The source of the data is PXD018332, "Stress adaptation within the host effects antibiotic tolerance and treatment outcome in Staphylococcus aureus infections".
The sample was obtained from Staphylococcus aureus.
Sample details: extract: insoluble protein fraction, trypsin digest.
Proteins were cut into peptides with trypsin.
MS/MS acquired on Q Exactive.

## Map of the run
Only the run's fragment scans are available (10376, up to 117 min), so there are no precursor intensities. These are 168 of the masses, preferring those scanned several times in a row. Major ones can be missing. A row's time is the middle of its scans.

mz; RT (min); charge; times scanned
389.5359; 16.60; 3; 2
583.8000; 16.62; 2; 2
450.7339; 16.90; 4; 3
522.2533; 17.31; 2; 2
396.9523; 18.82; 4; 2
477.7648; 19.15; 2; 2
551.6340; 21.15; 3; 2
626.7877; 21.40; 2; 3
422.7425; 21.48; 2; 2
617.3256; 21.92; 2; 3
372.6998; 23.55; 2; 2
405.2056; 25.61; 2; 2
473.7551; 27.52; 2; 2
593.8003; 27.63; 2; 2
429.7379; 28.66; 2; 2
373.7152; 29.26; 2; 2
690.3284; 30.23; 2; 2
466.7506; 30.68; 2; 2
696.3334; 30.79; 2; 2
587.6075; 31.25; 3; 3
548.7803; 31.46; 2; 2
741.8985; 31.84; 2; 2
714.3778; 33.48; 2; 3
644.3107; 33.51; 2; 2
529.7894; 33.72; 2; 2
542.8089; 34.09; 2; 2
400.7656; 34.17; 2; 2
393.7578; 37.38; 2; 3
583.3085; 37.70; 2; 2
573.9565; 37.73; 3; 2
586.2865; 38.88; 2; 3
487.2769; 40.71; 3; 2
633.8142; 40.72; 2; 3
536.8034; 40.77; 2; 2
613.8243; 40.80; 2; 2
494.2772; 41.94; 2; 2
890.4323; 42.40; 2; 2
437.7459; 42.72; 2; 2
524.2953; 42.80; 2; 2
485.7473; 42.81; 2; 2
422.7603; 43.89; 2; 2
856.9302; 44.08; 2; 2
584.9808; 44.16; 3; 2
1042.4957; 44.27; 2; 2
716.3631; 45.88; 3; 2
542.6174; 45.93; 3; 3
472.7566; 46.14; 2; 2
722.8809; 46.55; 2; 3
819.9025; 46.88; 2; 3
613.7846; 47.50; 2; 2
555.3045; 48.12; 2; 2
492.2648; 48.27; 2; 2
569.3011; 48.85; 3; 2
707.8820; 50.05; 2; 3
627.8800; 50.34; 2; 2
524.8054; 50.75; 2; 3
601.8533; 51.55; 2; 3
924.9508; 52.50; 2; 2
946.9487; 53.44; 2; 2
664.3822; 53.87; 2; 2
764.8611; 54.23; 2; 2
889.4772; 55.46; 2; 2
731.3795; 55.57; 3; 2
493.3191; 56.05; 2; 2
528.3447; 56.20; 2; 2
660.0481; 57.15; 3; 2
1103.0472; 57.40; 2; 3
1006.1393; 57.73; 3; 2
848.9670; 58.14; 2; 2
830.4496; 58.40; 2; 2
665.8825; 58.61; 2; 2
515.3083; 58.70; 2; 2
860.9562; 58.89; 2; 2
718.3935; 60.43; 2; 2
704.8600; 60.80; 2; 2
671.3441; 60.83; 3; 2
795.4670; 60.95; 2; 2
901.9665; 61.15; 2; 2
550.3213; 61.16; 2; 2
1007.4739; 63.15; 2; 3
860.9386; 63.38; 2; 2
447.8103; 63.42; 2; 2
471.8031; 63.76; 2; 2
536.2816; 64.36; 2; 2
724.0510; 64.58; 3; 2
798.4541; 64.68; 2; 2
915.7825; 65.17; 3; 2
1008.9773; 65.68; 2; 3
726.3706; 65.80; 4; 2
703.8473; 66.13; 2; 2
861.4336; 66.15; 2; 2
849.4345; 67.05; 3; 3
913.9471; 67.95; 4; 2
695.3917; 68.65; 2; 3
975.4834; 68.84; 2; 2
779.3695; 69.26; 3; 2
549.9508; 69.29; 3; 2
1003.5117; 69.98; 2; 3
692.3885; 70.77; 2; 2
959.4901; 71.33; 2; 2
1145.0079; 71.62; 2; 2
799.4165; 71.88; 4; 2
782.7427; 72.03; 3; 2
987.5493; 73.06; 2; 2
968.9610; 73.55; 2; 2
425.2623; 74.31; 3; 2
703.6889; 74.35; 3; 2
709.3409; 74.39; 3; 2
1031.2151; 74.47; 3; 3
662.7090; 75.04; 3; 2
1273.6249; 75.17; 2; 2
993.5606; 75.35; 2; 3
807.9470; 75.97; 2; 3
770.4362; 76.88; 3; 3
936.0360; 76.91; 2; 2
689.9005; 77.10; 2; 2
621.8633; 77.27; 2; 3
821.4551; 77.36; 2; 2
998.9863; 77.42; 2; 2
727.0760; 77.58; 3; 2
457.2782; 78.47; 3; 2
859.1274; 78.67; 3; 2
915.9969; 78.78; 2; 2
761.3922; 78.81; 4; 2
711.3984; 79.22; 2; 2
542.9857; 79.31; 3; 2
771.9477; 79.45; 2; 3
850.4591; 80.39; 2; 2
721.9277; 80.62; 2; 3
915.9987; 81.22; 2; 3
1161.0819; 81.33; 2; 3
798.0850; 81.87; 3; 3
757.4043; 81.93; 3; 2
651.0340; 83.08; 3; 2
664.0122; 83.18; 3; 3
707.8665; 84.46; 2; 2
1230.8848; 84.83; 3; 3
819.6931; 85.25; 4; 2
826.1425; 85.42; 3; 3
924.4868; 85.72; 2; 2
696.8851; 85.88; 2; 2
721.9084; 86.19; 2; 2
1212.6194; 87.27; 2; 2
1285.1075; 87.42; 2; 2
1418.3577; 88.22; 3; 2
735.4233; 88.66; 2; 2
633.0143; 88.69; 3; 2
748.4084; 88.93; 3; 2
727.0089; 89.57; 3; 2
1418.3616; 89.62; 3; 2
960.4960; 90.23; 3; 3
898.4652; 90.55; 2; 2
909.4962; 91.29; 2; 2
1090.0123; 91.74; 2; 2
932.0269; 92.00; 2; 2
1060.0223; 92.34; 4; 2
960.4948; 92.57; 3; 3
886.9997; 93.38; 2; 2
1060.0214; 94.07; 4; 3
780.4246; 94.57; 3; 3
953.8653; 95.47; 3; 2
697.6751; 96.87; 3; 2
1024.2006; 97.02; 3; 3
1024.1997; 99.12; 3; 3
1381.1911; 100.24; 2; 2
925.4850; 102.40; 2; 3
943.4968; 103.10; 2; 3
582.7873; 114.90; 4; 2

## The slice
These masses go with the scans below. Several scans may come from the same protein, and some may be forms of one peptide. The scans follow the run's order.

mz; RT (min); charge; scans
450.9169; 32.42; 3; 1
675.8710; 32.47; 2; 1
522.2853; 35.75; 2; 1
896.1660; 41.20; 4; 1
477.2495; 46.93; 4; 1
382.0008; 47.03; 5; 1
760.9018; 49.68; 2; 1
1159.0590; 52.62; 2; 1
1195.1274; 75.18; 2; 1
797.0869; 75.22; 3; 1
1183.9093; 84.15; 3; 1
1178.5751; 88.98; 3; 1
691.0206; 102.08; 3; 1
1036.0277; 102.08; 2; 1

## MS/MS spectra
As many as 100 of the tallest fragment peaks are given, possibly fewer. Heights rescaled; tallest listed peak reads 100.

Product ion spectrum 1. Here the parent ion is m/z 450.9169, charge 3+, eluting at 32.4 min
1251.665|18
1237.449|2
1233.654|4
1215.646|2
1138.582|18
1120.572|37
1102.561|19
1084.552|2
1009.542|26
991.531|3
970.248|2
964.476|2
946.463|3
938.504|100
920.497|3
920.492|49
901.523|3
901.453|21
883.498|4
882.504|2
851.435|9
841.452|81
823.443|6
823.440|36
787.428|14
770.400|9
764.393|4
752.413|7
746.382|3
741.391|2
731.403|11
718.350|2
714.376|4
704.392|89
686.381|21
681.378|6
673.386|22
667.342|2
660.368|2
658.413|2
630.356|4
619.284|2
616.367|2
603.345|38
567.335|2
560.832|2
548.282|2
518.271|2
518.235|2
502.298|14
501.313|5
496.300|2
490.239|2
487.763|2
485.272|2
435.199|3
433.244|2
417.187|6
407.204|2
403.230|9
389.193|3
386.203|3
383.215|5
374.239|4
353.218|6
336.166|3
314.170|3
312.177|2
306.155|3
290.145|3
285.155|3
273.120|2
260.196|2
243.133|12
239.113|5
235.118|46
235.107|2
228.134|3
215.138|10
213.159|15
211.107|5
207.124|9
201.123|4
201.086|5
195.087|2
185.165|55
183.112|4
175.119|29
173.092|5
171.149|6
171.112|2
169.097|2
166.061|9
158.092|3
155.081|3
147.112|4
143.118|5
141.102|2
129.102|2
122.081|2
Explained peaks: y1 +R (175.119), y2 +D (290.145), y3 +I (403.230), y4 +V (502.298), y5 +T (603.345), y6 +T (704.392), y7 +H (841.452), y8 +P (938.504), y9 +A (1009.542), y10 +E (1138.582), y11 +L (1251.665), b2 +VL (213.159), y1-NH3 (158.092), y2-NH3 (273.120), y3-NH3 (386.203), y4-NH3 (485.272), y6-H2O (686.381), y7-H2O (823.443), y8-H2O (920.492), y9-H2O (991.531), y10-H2O (1120.572), y11-H2O (1233.654), a2 (185.165), internal-AP-CO (141.102), internal-AP (169.097), internal-EA-CO (173.092), internal-TV-H2O (183.112), internal-EA (201.086), internal-TV (201.123), internal-PH-CO (207.124), internal-LE-CO (215.138), internal-PH (235.118), internal-HT (239.113), internal-LE (243.133), internal-APH (306.155), internal-LEA (314.170), internal-PHT (336.166), internal-APHT (407.204), internal-EAPH (435.199)
Peptide call: VLEAPHTTVIDR (confidence 99%)

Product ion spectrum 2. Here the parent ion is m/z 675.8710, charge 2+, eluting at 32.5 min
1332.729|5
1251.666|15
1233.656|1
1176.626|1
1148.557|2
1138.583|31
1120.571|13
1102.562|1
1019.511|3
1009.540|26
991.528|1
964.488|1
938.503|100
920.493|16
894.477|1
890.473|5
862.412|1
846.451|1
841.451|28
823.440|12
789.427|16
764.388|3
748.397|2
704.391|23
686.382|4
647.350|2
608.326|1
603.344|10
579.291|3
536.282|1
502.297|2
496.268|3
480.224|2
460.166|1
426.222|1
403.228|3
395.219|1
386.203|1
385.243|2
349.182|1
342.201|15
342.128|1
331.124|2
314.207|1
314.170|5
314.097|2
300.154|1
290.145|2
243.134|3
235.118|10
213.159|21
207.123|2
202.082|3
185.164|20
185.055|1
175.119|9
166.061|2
The same neutral mass as scan 1, in a different charge state and at about the same time. The peaks in common include scan 1's y4, y5, y6, y7, y8, y9, y10 and y11.
Explained peaks: y1 +R (175.119), y2 +D (290.145), y3 +I (403.228), y4 +V (502.297), y5 +T (603.344), y6 +T (704.391), y7 +H (841.451), y8 +P (938.503), y9 +A (1009.540), y10 +E (1138.583), y11 +L (1251.666), b2 +VL (213.159), b3 +E (342.201), b6 +APH (647.350), b7 +T (748.397), b11 (1176.626), y3-NH3 (386.203), y6-H2O (686.382), y7-H2O (823.440), y8-H2O (920.493), y9-H2O (991.528), y9-H2O²⁺ (496.268), y10-H2O (1120.571), y11-H2O (1233.656), a2 (185.164), a3 (314.207), internal-PH-CO (207.123), internal-PH (235.118), internal-LE (243.134), internal-LEA (314.170), internal-PHTTV (536.282)
Peptide call: VLEAPHTTVIDR (confidence 99%)
Probably co-isolated: SNEETPIVMSSR [z=2] - b2 (202.082), b3 (331.124), y3 (349.182), b4 (460.166), y4 (480.224), y5 (579.291), y7 (789.427), y8 (890.473), y9 (1019.511), y10 (1148.557)

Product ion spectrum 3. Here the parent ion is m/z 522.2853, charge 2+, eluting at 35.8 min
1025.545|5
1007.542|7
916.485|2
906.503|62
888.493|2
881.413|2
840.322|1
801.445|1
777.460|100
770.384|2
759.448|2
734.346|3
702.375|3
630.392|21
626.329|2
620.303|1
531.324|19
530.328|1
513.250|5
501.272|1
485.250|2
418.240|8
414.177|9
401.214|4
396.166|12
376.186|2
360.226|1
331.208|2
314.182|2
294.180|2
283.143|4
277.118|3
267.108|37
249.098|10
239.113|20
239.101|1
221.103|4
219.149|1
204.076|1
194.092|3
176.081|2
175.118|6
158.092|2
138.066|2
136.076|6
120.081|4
Explained peaks: y1 +R (175.118), y3 +GV (331.208), y4 +S (418.240), y5 +L (531.324), y6 +V (630.392), y7 +F (777.460), y8 +E (906.503), b2 +HE (267.108), b3 +F (414.177), b5 +VL (626.329), b7 +SG (770.384), y1-NH3 (158.092), y3-NH3 (314.182), y4-NH3 (401.214), y7-H2O (759.448), y8-H2O (888.493), b2-H2O (249.098), b3-H2O (396.166), a2 (239.113), internal-EF (277.118), internal-FVL (360.226), internal-EFV (376.186), imm(F) (120.081)
Peptide call: HEFVLSGVR (confidence 99%)

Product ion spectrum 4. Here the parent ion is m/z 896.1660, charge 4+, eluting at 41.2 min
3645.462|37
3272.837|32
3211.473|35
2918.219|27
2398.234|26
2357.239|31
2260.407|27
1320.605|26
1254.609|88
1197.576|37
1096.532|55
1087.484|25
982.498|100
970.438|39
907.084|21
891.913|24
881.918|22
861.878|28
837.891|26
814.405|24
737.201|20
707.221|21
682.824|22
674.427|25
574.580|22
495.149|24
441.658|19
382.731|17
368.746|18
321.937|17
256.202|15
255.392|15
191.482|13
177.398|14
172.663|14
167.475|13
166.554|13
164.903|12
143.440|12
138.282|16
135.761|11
Explained peaks: y8 (814.405), y10 +PA (982.498), y11 +N (1096.532), y12 +T (1197.576), y13 +G (1254.609), b15³⁺ (574.580), b20-NH3²⁺ (1087.484), parent-NH3⁴⁺ (891.913)
Peptide call: AYHENNGEGHRDEVIVPDSAHGTNPASASFAGFK (confidence 60%)

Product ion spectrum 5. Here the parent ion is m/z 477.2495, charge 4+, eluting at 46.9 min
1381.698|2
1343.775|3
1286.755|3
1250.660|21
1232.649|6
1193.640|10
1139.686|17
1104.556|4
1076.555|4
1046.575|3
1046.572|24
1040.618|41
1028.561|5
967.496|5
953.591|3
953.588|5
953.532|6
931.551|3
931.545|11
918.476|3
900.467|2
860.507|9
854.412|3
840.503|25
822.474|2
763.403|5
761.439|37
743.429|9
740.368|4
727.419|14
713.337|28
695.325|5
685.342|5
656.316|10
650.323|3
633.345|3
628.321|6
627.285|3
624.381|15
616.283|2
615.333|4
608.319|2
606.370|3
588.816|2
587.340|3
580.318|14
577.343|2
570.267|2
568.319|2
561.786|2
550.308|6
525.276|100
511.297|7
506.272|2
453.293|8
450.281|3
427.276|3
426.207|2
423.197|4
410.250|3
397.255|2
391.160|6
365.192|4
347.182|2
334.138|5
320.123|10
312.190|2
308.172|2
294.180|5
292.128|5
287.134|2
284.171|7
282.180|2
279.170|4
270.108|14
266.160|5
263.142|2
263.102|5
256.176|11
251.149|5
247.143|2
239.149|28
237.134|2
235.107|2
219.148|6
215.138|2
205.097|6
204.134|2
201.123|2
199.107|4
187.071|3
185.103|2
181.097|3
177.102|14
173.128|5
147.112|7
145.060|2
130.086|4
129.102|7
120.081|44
Explained peaks: y1 +K (147.112), y2 +H (284.171), y3 +L (397.255), y4 +N (511.297), y5 +L (624.381), y6 +H (761.439), y7 +V (860.507), y8 +A (931.545), y9 +D (1046.575), y10 +F (1193.640), y11 +G (1250.660), y12 +M (1381.698), b2 +VR (256.176), b4 +PG (410.250), b5 +D (525.276), b5²⁺ (263.142), b6 +M (656.316), b7 +G (713.337), y1-H2O (129.102), y1-NH3 (130.086), y2-H2O (266.160), y9-H2O (1028.561), y10-NH3²⁺ (588.816), y11-H2O (1232.649), b2-NH3 (239.149), b2-NH3²⁺ (120.081), b7-H2O (695.325), a6 (628.321), a7 (685.342), internal-GF-CO (177.102), internal-DA (187.071), internal-GF (205.097), internal-FD-CO (235.107), internal-VH (237.134), internal-HL (251.149), internal-FD (263.102), internal-PGD (270.108), internal-AVH (308.172), internal-GFD (320.123), internal-FDA (334.138), internal-HLN (365.192), internal-GFDA (391.160), internal-DAVH (423.197), internal-RPGD (426.207)
Peptide call: VRPGDMGFDAVHLNLHK (confidence 99%)

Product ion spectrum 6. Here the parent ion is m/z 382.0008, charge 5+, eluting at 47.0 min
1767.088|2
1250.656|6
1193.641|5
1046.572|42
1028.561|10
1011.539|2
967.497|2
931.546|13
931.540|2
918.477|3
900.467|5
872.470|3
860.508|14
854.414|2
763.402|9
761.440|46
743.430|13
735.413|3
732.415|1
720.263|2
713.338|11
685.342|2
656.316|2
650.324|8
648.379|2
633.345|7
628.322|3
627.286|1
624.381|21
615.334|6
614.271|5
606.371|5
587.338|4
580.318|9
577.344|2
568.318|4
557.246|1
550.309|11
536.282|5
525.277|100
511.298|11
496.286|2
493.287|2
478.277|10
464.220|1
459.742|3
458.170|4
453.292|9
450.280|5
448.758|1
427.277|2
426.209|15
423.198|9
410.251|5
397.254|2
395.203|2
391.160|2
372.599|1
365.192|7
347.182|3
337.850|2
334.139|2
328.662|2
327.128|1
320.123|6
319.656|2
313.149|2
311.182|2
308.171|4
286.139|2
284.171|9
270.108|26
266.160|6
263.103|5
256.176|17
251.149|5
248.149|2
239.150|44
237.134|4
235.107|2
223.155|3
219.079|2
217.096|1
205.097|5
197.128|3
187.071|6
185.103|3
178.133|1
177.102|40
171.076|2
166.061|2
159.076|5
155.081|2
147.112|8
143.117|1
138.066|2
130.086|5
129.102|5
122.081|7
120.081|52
Same neutral mass as scan 5, in a different charge state and at about the same time. The peaks in common include that scan's y4, y5, y6, y7, y8, y9, y10 and y11.
Explained peaks: y1 +K (147.112), y2 +H (284.171), y3 +L (397.254), y4 +N (511.298), y5 +L (624.381), y6 +H (761.440), y7 +V (860.508), y8 +A (931.546), y9 +D (1046.572), y10 +F (1193.641), y11 +G (1250.656), b2 +VR (256.176), b4 +PG (410.251), b5 +D (525.277), b6 +M (656.316), b6²⁺ (328.662), b7 +G (713.338), y1-H2O (129.102), y1-NH3 (130.086), y2-H2O (266.160), y4-H2O (493.287), y9-H2O (1028.561), b2-NH3 (239.150), b2-NH3²⁺ (120.081), b6-H2O²⁺ (319.656), a6 (628.322), a7 (685.342), internal-PG (155.081), internal-DA-CO (159.076), internal-GF-CO (177.102), internal-DA (187.071), internal-GF (205.097), internal-HL-CO (223.155), internal-FD-CO (235.107), internal-VH (237.134), internal-HL (251.149), internal-FD (263.103), internal-PGD (270.108), internal-DAV (286.139), internal-AVH (308.171), internal-RPG (311.182), internal-GFD (320.123), internal-FDA (334.139), internal-HLN (365.192), internal-GFDA (391.160), internal-DAVH (423.198), internal-RPGD (426.209), internal-PGDMG (458.170), internal-HLNL (478.277)
Peptide call: VRPGDMGFDAVHLNLHK (confidence 99%)

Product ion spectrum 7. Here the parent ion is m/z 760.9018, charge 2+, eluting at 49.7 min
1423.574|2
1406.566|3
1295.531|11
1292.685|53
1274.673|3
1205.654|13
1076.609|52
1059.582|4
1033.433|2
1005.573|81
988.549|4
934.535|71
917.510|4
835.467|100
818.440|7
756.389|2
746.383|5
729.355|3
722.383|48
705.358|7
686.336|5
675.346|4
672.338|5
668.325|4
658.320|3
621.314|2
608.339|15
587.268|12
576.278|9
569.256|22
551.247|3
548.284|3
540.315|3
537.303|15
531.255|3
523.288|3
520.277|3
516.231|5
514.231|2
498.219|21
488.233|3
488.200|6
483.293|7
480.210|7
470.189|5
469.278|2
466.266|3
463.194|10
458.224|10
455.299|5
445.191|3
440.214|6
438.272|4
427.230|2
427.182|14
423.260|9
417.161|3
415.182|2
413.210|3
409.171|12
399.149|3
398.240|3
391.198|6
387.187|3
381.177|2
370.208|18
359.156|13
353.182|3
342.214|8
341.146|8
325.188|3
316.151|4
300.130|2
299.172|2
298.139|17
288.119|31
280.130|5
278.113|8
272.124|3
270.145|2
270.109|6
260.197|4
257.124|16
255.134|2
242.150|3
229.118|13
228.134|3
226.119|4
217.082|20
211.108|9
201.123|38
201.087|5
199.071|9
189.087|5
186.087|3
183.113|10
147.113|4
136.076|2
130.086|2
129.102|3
Explained peaks: y1 +K (147.113), y2 +I (260.197), y3 +Y (423.260), y4 +N (537.303), y5 +A (608.339), y6 +N (722.383), y7 +L (835.467), y8 +V (934.535), y9 +A (1005.573), y10 +A (1076.609), y11 +E (1205.654), y12 +S (1292.685), b2 +EV (229.118), b3 +S (316.151), b4 +E (445.191), b5 +A (516.231), b6 +A (587.268), b7 +V (686.336), y1-H2O (129.102), y1-NH3 (130.086), y4-NH3 (520.277), y6-NH3 (705.358), y7-NH3 (818.440), y8-NH3 (917.510), y9-NH3 (988.549), y10-NH3 (1059.582), y12-H2O (1274.673), b2-H2O (211.108), b3-H2O (298.139), b4-H2O (427.182), b5-H2O (498.219), b6-H2O (569.256), b7-H2O (668.325), a2 (201.123), a5 (488.233), internal-NA (186.087), internal-SE-CO (189.087), internal-SE-H2O (199.071), internal-EA (201.087), internal-SE (217.082), internal-LN (228.134), internal-AAV (242.150), internal-SEA-H2O (270.109), internal-EAA (272.124), internal-NY (278.113), internal-SEA (288.119), internal-LNA (299.172), internal-NAN (300.130), internal-SEAA (359.156), internal-VSEA (387.187), internal-NYI (391.198), internal-AVLN (398.240), internal-NANY (463.194), imm(Y) (136.076)
Peptide call: EVSEAAVLNANYIK (confidence 99%)

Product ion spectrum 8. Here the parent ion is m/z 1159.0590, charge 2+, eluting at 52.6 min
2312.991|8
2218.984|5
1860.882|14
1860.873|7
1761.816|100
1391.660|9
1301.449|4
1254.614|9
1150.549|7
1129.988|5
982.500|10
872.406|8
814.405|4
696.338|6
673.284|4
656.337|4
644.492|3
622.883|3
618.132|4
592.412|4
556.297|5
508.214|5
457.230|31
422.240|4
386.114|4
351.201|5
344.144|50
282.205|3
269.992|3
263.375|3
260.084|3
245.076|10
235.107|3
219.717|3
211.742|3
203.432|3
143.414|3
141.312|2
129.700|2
Explained peaks: y3 +GFK (351.201), y4 +A (422.240), y6 +SF (656.337), y8 +SA (814.405), y10 +PA (982.500), y13 +GTN (1254.614), y14 +H (1391.660), y14²⁺ (696.338), y18 (1761.816), y19 +V (1860.882), b2 +DE (245.076), b3 +V (344.144), b4 +I (457.230), b5 +V (556.297), y18-H2O²⁺ (872.406), parent-NH3²⁺ (1150.549), internal-SF (235.107), internal-PDSAH (508.214)
Peptide call: DEVIVPDSAHGTNPASASFAGFK (confidence 99%)

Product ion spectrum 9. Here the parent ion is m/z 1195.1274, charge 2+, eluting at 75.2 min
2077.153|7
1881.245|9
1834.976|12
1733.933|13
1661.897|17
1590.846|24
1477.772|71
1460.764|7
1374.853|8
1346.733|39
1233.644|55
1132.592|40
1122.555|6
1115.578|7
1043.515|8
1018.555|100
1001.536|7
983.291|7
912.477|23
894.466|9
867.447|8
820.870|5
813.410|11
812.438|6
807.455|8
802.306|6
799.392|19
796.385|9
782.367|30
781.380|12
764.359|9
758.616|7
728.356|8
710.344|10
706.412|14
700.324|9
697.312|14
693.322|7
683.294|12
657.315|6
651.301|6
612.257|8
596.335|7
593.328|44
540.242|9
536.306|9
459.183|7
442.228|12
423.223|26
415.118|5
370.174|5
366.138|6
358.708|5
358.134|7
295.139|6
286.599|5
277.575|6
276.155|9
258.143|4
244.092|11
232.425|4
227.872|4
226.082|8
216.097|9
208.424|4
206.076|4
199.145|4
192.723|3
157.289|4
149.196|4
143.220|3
Explained peaks: y2 +EK (276.155), y3 +F (423.223), y4 +I (536.306), y5 +G (593.328), y6 +L (706.412), y7 +T (807.455), y9 +PN (1018.555), y10 +N (1132.592), y11 +T (1233.644), y12 +L (1346.733), y13 +M (1477.772), y14 +I (1590.846), y15 +A (1661.897), b2 +VV (199.145), b4 +NE (442.228), b6 +NT (657.315), b7 +A (728.356), b8 +A (799.392), b9 +I (912.477), b10 +M (1043.515), y2-H2O (258.143), y9-NH3 (1001.536), y10-NH3 (1115.578), b7-H2O (710.344), b8-H2O (781.380), b8-NH3 (782.367), b9-H2O (894.466), internal-NT (216.097), internal-NE-H2O (226.082), internal-NE (244.092), internal-NEN (358.134), internal-NENT (459.183), internal-PNTLGI (596.335)
Peptide call: VVNENTAAIMLTNPNTLGIFEK (confidence 99%)

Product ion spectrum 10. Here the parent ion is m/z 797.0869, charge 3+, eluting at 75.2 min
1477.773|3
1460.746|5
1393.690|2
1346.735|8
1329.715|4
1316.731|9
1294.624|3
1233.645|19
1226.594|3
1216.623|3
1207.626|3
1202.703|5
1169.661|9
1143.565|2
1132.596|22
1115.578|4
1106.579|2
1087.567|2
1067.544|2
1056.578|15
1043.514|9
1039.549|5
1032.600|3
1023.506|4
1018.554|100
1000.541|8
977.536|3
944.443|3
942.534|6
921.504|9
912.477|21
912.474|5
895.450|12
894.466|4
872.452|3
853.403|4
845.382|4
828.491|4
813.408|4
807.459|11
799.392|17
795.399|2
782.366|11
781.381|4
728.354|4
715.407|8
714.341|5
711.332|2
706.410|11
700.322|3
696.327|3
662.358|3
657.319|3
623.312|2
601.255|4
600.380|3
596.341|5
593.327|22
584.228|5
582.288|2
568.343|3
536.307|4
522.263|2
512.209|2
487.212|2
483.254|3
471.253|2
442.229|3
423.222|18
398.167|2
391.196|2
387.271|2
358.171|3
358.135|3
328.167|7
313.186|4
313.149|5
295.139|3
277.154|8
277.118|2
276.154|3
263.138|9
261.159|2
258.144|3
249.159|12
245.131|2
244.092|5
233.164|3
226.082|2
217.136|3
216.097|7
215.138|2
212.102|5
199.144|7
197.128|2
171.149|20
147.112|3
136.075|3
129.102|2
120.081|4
The same neutral mass as scan 9, at another charge and at about the same time. The peaks in common include that scan's y5, y6, y7, y9, y10, y11, y12 and y13.
Explained peaks: y1 +K (147.112), y2 +E (276.154), y3 +F (423.222), y4 +I (536.307), y5 +G (593.327), y6 +L (706.410), y7 +T (807.459), y8 +N (921.504), y9 +P (1018.554), y10 +N (1132.596), y11 +T (1233.645), y12 +L (1346.735), y13 +M (1477.773), b2 +VV (199.144), b3 +N (313.186), b4 +E (442.229), b6 +NT (657.319), b7 +A (728.354), b8 +A (799.392), b9 +I (912.477), b10 +M (1043.514), y1-H2O (129.102), y2-H2O (258.144), y9-H2O (1000.541), y10-NH3 (1115.578), y11-NH3 (1216.623), y13-NH3 (1460.746), b7-NH3 (711.332), b8-H2O (781.381), b8-NH3 (782.366), b9-H2O (894.466), b9-NH3 (895.450), a2 (171.149), internal-LT-H2O (197.128), internal-NP (212.102), internal-LT (215.138), internal-NT (216.097), internal-IM-CO (217.136), internal-NE-H2O (226.082), internal-IF-CO (233.164), internal-NE (244.092), internal-IM (245.131), internal-IF (261.159), internal-FE (277.118), internal-TNP-H2O (295.139), internal-TNP (313.149), internal-NEN (358.135), internal-NTAA (358.171), internal-PNTLG (483.254), internal-PNTLGI (596.341), imm(F) (120.081)
Peptide call: VVNENTAAIMLTNPNTLGIFEK (confidence 99%)

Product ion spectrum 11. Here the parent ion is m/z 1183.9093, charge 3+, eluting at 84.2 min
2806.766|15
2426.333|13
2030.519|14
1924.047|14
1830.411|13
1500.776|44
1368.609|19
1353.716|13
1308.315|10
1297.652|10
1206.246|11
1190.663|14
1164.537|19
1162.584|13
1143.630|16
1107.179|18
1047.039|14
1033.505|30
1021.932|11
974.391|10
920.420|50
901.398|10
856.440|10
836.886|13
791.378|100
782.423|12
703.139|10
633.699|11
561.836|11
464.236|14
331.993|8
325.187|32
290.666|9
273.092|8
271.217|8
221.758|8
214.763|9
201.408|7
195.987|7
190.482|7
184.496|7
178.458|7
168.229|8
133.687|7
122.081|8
Explained peaks: y4 (464.236), y7 +PTE (791.378), y8 +E (920.420), y9 +I (1033.505), y10 +M (1164.537), y12 +GM(+15.99) (1368.609), b7 (782.423), b11 (1190.663), b12 +Y (1353.716), b13 +F (1500.776), b17 (1924.047), parent-CH4SO³⁺ (1162.584), internal-PLN (325.187)
Peptide call: LLDFGVHPPTIYFPLNVEEGM(+15.99)MIEPTETESK (confidence 85%); LLDFGVHPPTIYFPLNVEEGMM(+15.99)IEPTETESK (confidence 5%)
These differ only in where the modification sits.

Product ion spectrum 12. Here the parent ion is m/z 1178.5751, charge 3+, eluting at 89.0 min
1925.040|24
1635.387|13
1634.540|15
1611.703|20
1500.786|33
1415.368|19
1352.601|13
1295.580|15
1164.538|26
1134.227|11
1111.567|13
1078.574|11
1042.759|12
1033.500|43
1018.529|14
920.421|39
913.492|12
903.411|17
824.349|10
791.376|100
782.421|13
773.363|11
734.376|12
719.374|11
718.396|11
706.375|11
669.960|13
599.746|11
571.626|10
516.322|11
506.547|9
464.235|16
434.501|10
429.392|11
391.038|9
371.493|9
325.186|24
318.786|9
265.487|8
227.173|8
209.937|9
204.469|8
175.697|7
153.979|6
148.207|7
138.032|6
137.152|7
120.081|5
Against scan 11, the neutral mass is about 16.00 Da lighter. Recurring here: scan 11's b7, b13, y4, y7, y8, y9 and y10. Shifted by that mass: scan 11's y12 to 1352.601.
Explained peaks: y4 (464.235), y7 +PTE (791.376), y8 +E (920.421), y9 +I (1033.500), y10 +M (1164.538), y11 +M (1295.580), y12 +G (1352.601), b2 +LL (227.173), b7 (782.421), b13 (1500.786), y7-H2O (773.363), b18-NH3²⁺ (1018.529), b20-NH3²⁺ (1111.567), internal-PLN (325.186), internal-PPTIYF (719.374), imm(F) (120.081)
Peptide call: LLDFGVHPPTIYFPLNVEEGMMIEPTETESK (confidence 90%)

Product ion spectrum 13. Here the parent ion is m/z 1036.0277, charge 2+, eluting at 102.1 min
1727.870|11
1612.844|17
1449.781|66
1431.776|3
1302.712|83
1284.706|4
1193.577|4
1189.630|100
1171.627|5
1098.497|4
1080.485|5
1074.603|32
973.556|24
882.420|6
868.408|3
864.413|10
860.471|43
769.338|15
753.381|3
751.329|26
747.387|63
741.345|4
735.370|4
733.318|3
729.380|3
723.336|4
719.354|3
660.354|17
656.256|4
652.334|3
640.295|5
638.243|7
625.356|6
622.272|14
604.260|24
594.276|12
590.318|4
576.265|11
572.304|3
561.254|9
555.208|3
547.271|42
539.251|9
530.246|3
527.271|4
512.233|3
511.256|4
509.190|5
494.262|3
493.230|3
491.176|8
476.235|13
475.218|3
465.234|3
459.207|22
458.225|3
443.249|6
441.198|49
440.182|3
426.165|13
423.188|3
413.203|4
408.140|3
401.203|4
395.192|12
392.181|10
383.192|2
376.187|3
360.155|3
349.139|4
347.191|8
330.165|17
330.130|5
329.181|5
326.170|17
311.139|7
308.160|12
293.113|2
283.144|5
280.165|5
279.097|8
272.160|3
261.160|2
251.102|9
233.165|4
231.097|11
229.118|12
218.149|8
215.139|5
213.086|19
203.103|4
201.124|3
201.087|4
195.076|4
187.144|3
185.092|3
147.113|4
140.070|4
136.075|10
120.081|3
Explained peaks: y1 +K (147.113), y2 +A (218.149), y3 +E (347.191), y4 +E (476.235), y5 +A (547.271), y6 +I (660.354), y7 +S (747.387), y8 +I (860.471), y9 +L (973.556), y10 +T (1074.603), y11 +D (1189.630), y12 +I (1302.712), y13 +F (1449.781), y14 +Y (1612.844), y15 +D (1727.870), b2 +ET (231.097), b4 +LD (459.207), b5 +Y (622.272), b6 +F (769.338), b7 +I (882.420), b9 +DT (1098.497), y2-NH3 (201.124), y3-H2O (329.181), y3-NH3 (330.165), y4-H2O (458.225), y5-NH3 (530.246), y7-H2O (729.380), y11-H2O (1171.627), y12-H2O (1284.706), y13-H2O (1431.776), b2-H2O (213.086), b3-H2O (326.170), b4-H2O (441.198), b5-H2O (604.260), b6-H2O (751.329), b7-H2O (864.413), b9-H2O (1080.485), b10-H2O (1193.577), a2 (203.103), a5 (594.276), a6 (741.345), internal-TL-CO (187.144), internal-AE (201.087), internal-TL (215.139), internal-LD (229.118), internal-FI-CO (233.165), internal-DY-CO (251.102), internal-FI (261.160), internal-SIA (272.160), internal-DY (279.097), internal-YF-CO (283.144), internal-YF (311.139), internal-AEE (330.130), internal-FID (376.187), internal-LDY (392.181), internal-SIAE (401.203), internal-DYF (426.165), internal-IDTL (443.249), internal-TLDY (493.230), internal-LDYF (539.251), imm(F) (120.081), imm(Y) (136.075)
Peptide call: ETLDYFIDTLISIAEEAK (confidence 99%)

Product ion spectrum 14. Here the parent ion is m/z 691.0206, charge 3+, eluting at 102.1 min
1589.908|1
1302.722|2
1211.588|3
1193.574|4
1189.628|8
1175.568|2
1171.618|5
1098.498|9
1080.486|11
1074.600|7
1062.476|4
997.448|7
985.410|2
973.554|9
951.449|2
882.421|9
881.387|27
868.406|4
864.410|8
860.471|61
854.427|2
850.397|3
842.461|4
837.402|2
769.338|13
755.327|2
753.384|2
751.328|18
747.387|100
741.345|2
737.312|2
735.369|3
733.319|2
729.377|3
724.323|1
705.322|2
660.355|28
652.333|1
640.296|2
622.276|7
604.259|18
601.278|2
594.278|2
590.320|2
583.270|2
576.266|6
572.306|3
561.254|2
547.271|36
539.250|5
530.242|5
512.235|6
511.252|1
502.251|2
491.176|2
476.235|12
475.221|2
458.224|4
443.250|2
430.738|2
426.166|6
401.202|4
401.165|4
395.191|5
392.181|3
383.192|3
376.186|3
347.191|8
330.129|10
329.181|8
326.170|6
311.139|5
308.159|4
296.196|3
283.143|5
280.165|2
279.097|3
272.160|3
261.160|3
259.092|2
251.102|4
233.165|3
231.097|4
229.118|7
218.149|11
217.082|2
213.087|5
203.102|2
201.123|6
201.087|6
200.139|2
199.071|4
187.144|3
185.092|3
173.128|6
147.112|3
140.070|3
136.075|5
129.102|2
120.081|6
Same neutral mass as scan 13, in a different charge state and at about the same time. Recurring here: that scan's y5, y6, y7, y8, y9, y10, y11 and y12.
Explained peaks: y1 +K (147.112), y2 +A (218.149), y3 +E (347.191), y4 +E (476.235), y5 +A (547.271), y6 +I (660.355), y7 +S (747.387), y8 +I (860.471), y8²⁺ (430.738), y9 +L (973.554), y10 +T (1074.600), y11 +D (1189.628), y12 +I (1302.722), b2 +ET (231.097), b5 +LDY (622.276), b6 +F (769.338), b7 +I (882.421), b8 +D (997.448), b9 +T (1098.498), b10 +L (1211.588), y1-H2O (129.102), y2-H2O (200.139), y2-NH3 (201.123), y3-H2O (329.181), y4-H2O (458.224), y5-NH3 (530.242), y7-H2O (729.377), y8-H2O (842.461), y11-H2O (1171.618), b2-H2O (213.087), b3-H2O (326.170), b5-H2O (604.259), b6-H2O (751.328), b7-H2O (864.410), b9-H2O (1080.486), b10-H2O (1193.574), a2 (203.102), a5 (594.278), a6 (741.345), a7 (854.427), internal-DT-H2O (199.071), internal-AE (201.087), internal-DT (217.082), internal-LD (229.118), internal-FI-CO (233.165), internal-DY-CO (251.102), internal-EE (259.092), internal-FI (261.160), internal-SIA (272.160), internal-DY (279.097), internal-YF-CO (283.143), internal-YF (311.139), internal-AEE (330.129), internal-FID (376.186), internal-LDY (392.181), internal-AEEA (401.165), internal-SIAE (401.202), internal-DYF (426.166), internal-IDTL (443.250), internal-LDYF (539.250), imm(F) (120.081), imm(Y) (136.075)
Peptide call: ETLDYFIDTLISIAEEAK (confidence 99%)

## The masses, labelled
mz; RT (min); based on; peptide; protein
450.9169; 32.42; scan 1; VLEAPHTTVIDR; gcvPB
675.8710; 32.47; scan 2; VLEAPHTTVIDR; gcvPB
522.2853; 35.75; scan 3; HEFVLSGVR; gcvPB
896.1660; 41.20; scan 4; AYHENNGEGHRDEVIVPDSAHGTNPASASFAGFK (uncertain); gcvPB, if the peptide is right
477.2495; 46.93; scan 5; VRPGDMGFDAVHLNLHK; gcvPB
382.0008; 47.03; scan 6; VRPGDMGFDAVHLNLHK; gcvPB
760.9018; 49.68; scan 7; EVSEAAVLNANYIK; gcvPB
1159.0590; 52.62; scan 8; DEVIVPDSAHGTNPASASFAGFK; gcvPB
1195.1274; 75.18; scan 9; VVNENTAAIMLTNPNTLGIFEK; gcvPB
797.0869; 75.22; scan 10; VVNENTAAIMLTNPNTLGIFEK; gcvPB
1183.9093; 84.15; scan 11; LLDFGVHPPTIYFPLNVEEGM(+15.99)MIEPTETESK (site uncertain); gcvPB
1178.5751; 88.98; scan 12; LLDFGVHPPTIYFPLNVEEGMMIEPTETESK; gcvPB
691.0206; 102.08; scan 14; ETLDYFIDTLISIAEEAK; gcvPB
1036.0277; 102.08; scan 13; ETLDYFIDTLISIAEEAK; gcvPB

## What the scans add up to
- Scans 1, 2, 3, 5, 6, 7, 8, 9, 10, 11, 12, 13 and 14: 8 peptides of Probable glycine dehydrogenase (decarboxylating) subunit 2 (gcvPB, P64219). These scans cover residues 164-186, 206-227, 257-273, 351-364, 381-389, 404-452 and 458-469 of its 490 residues. Scan 4 may belong here too.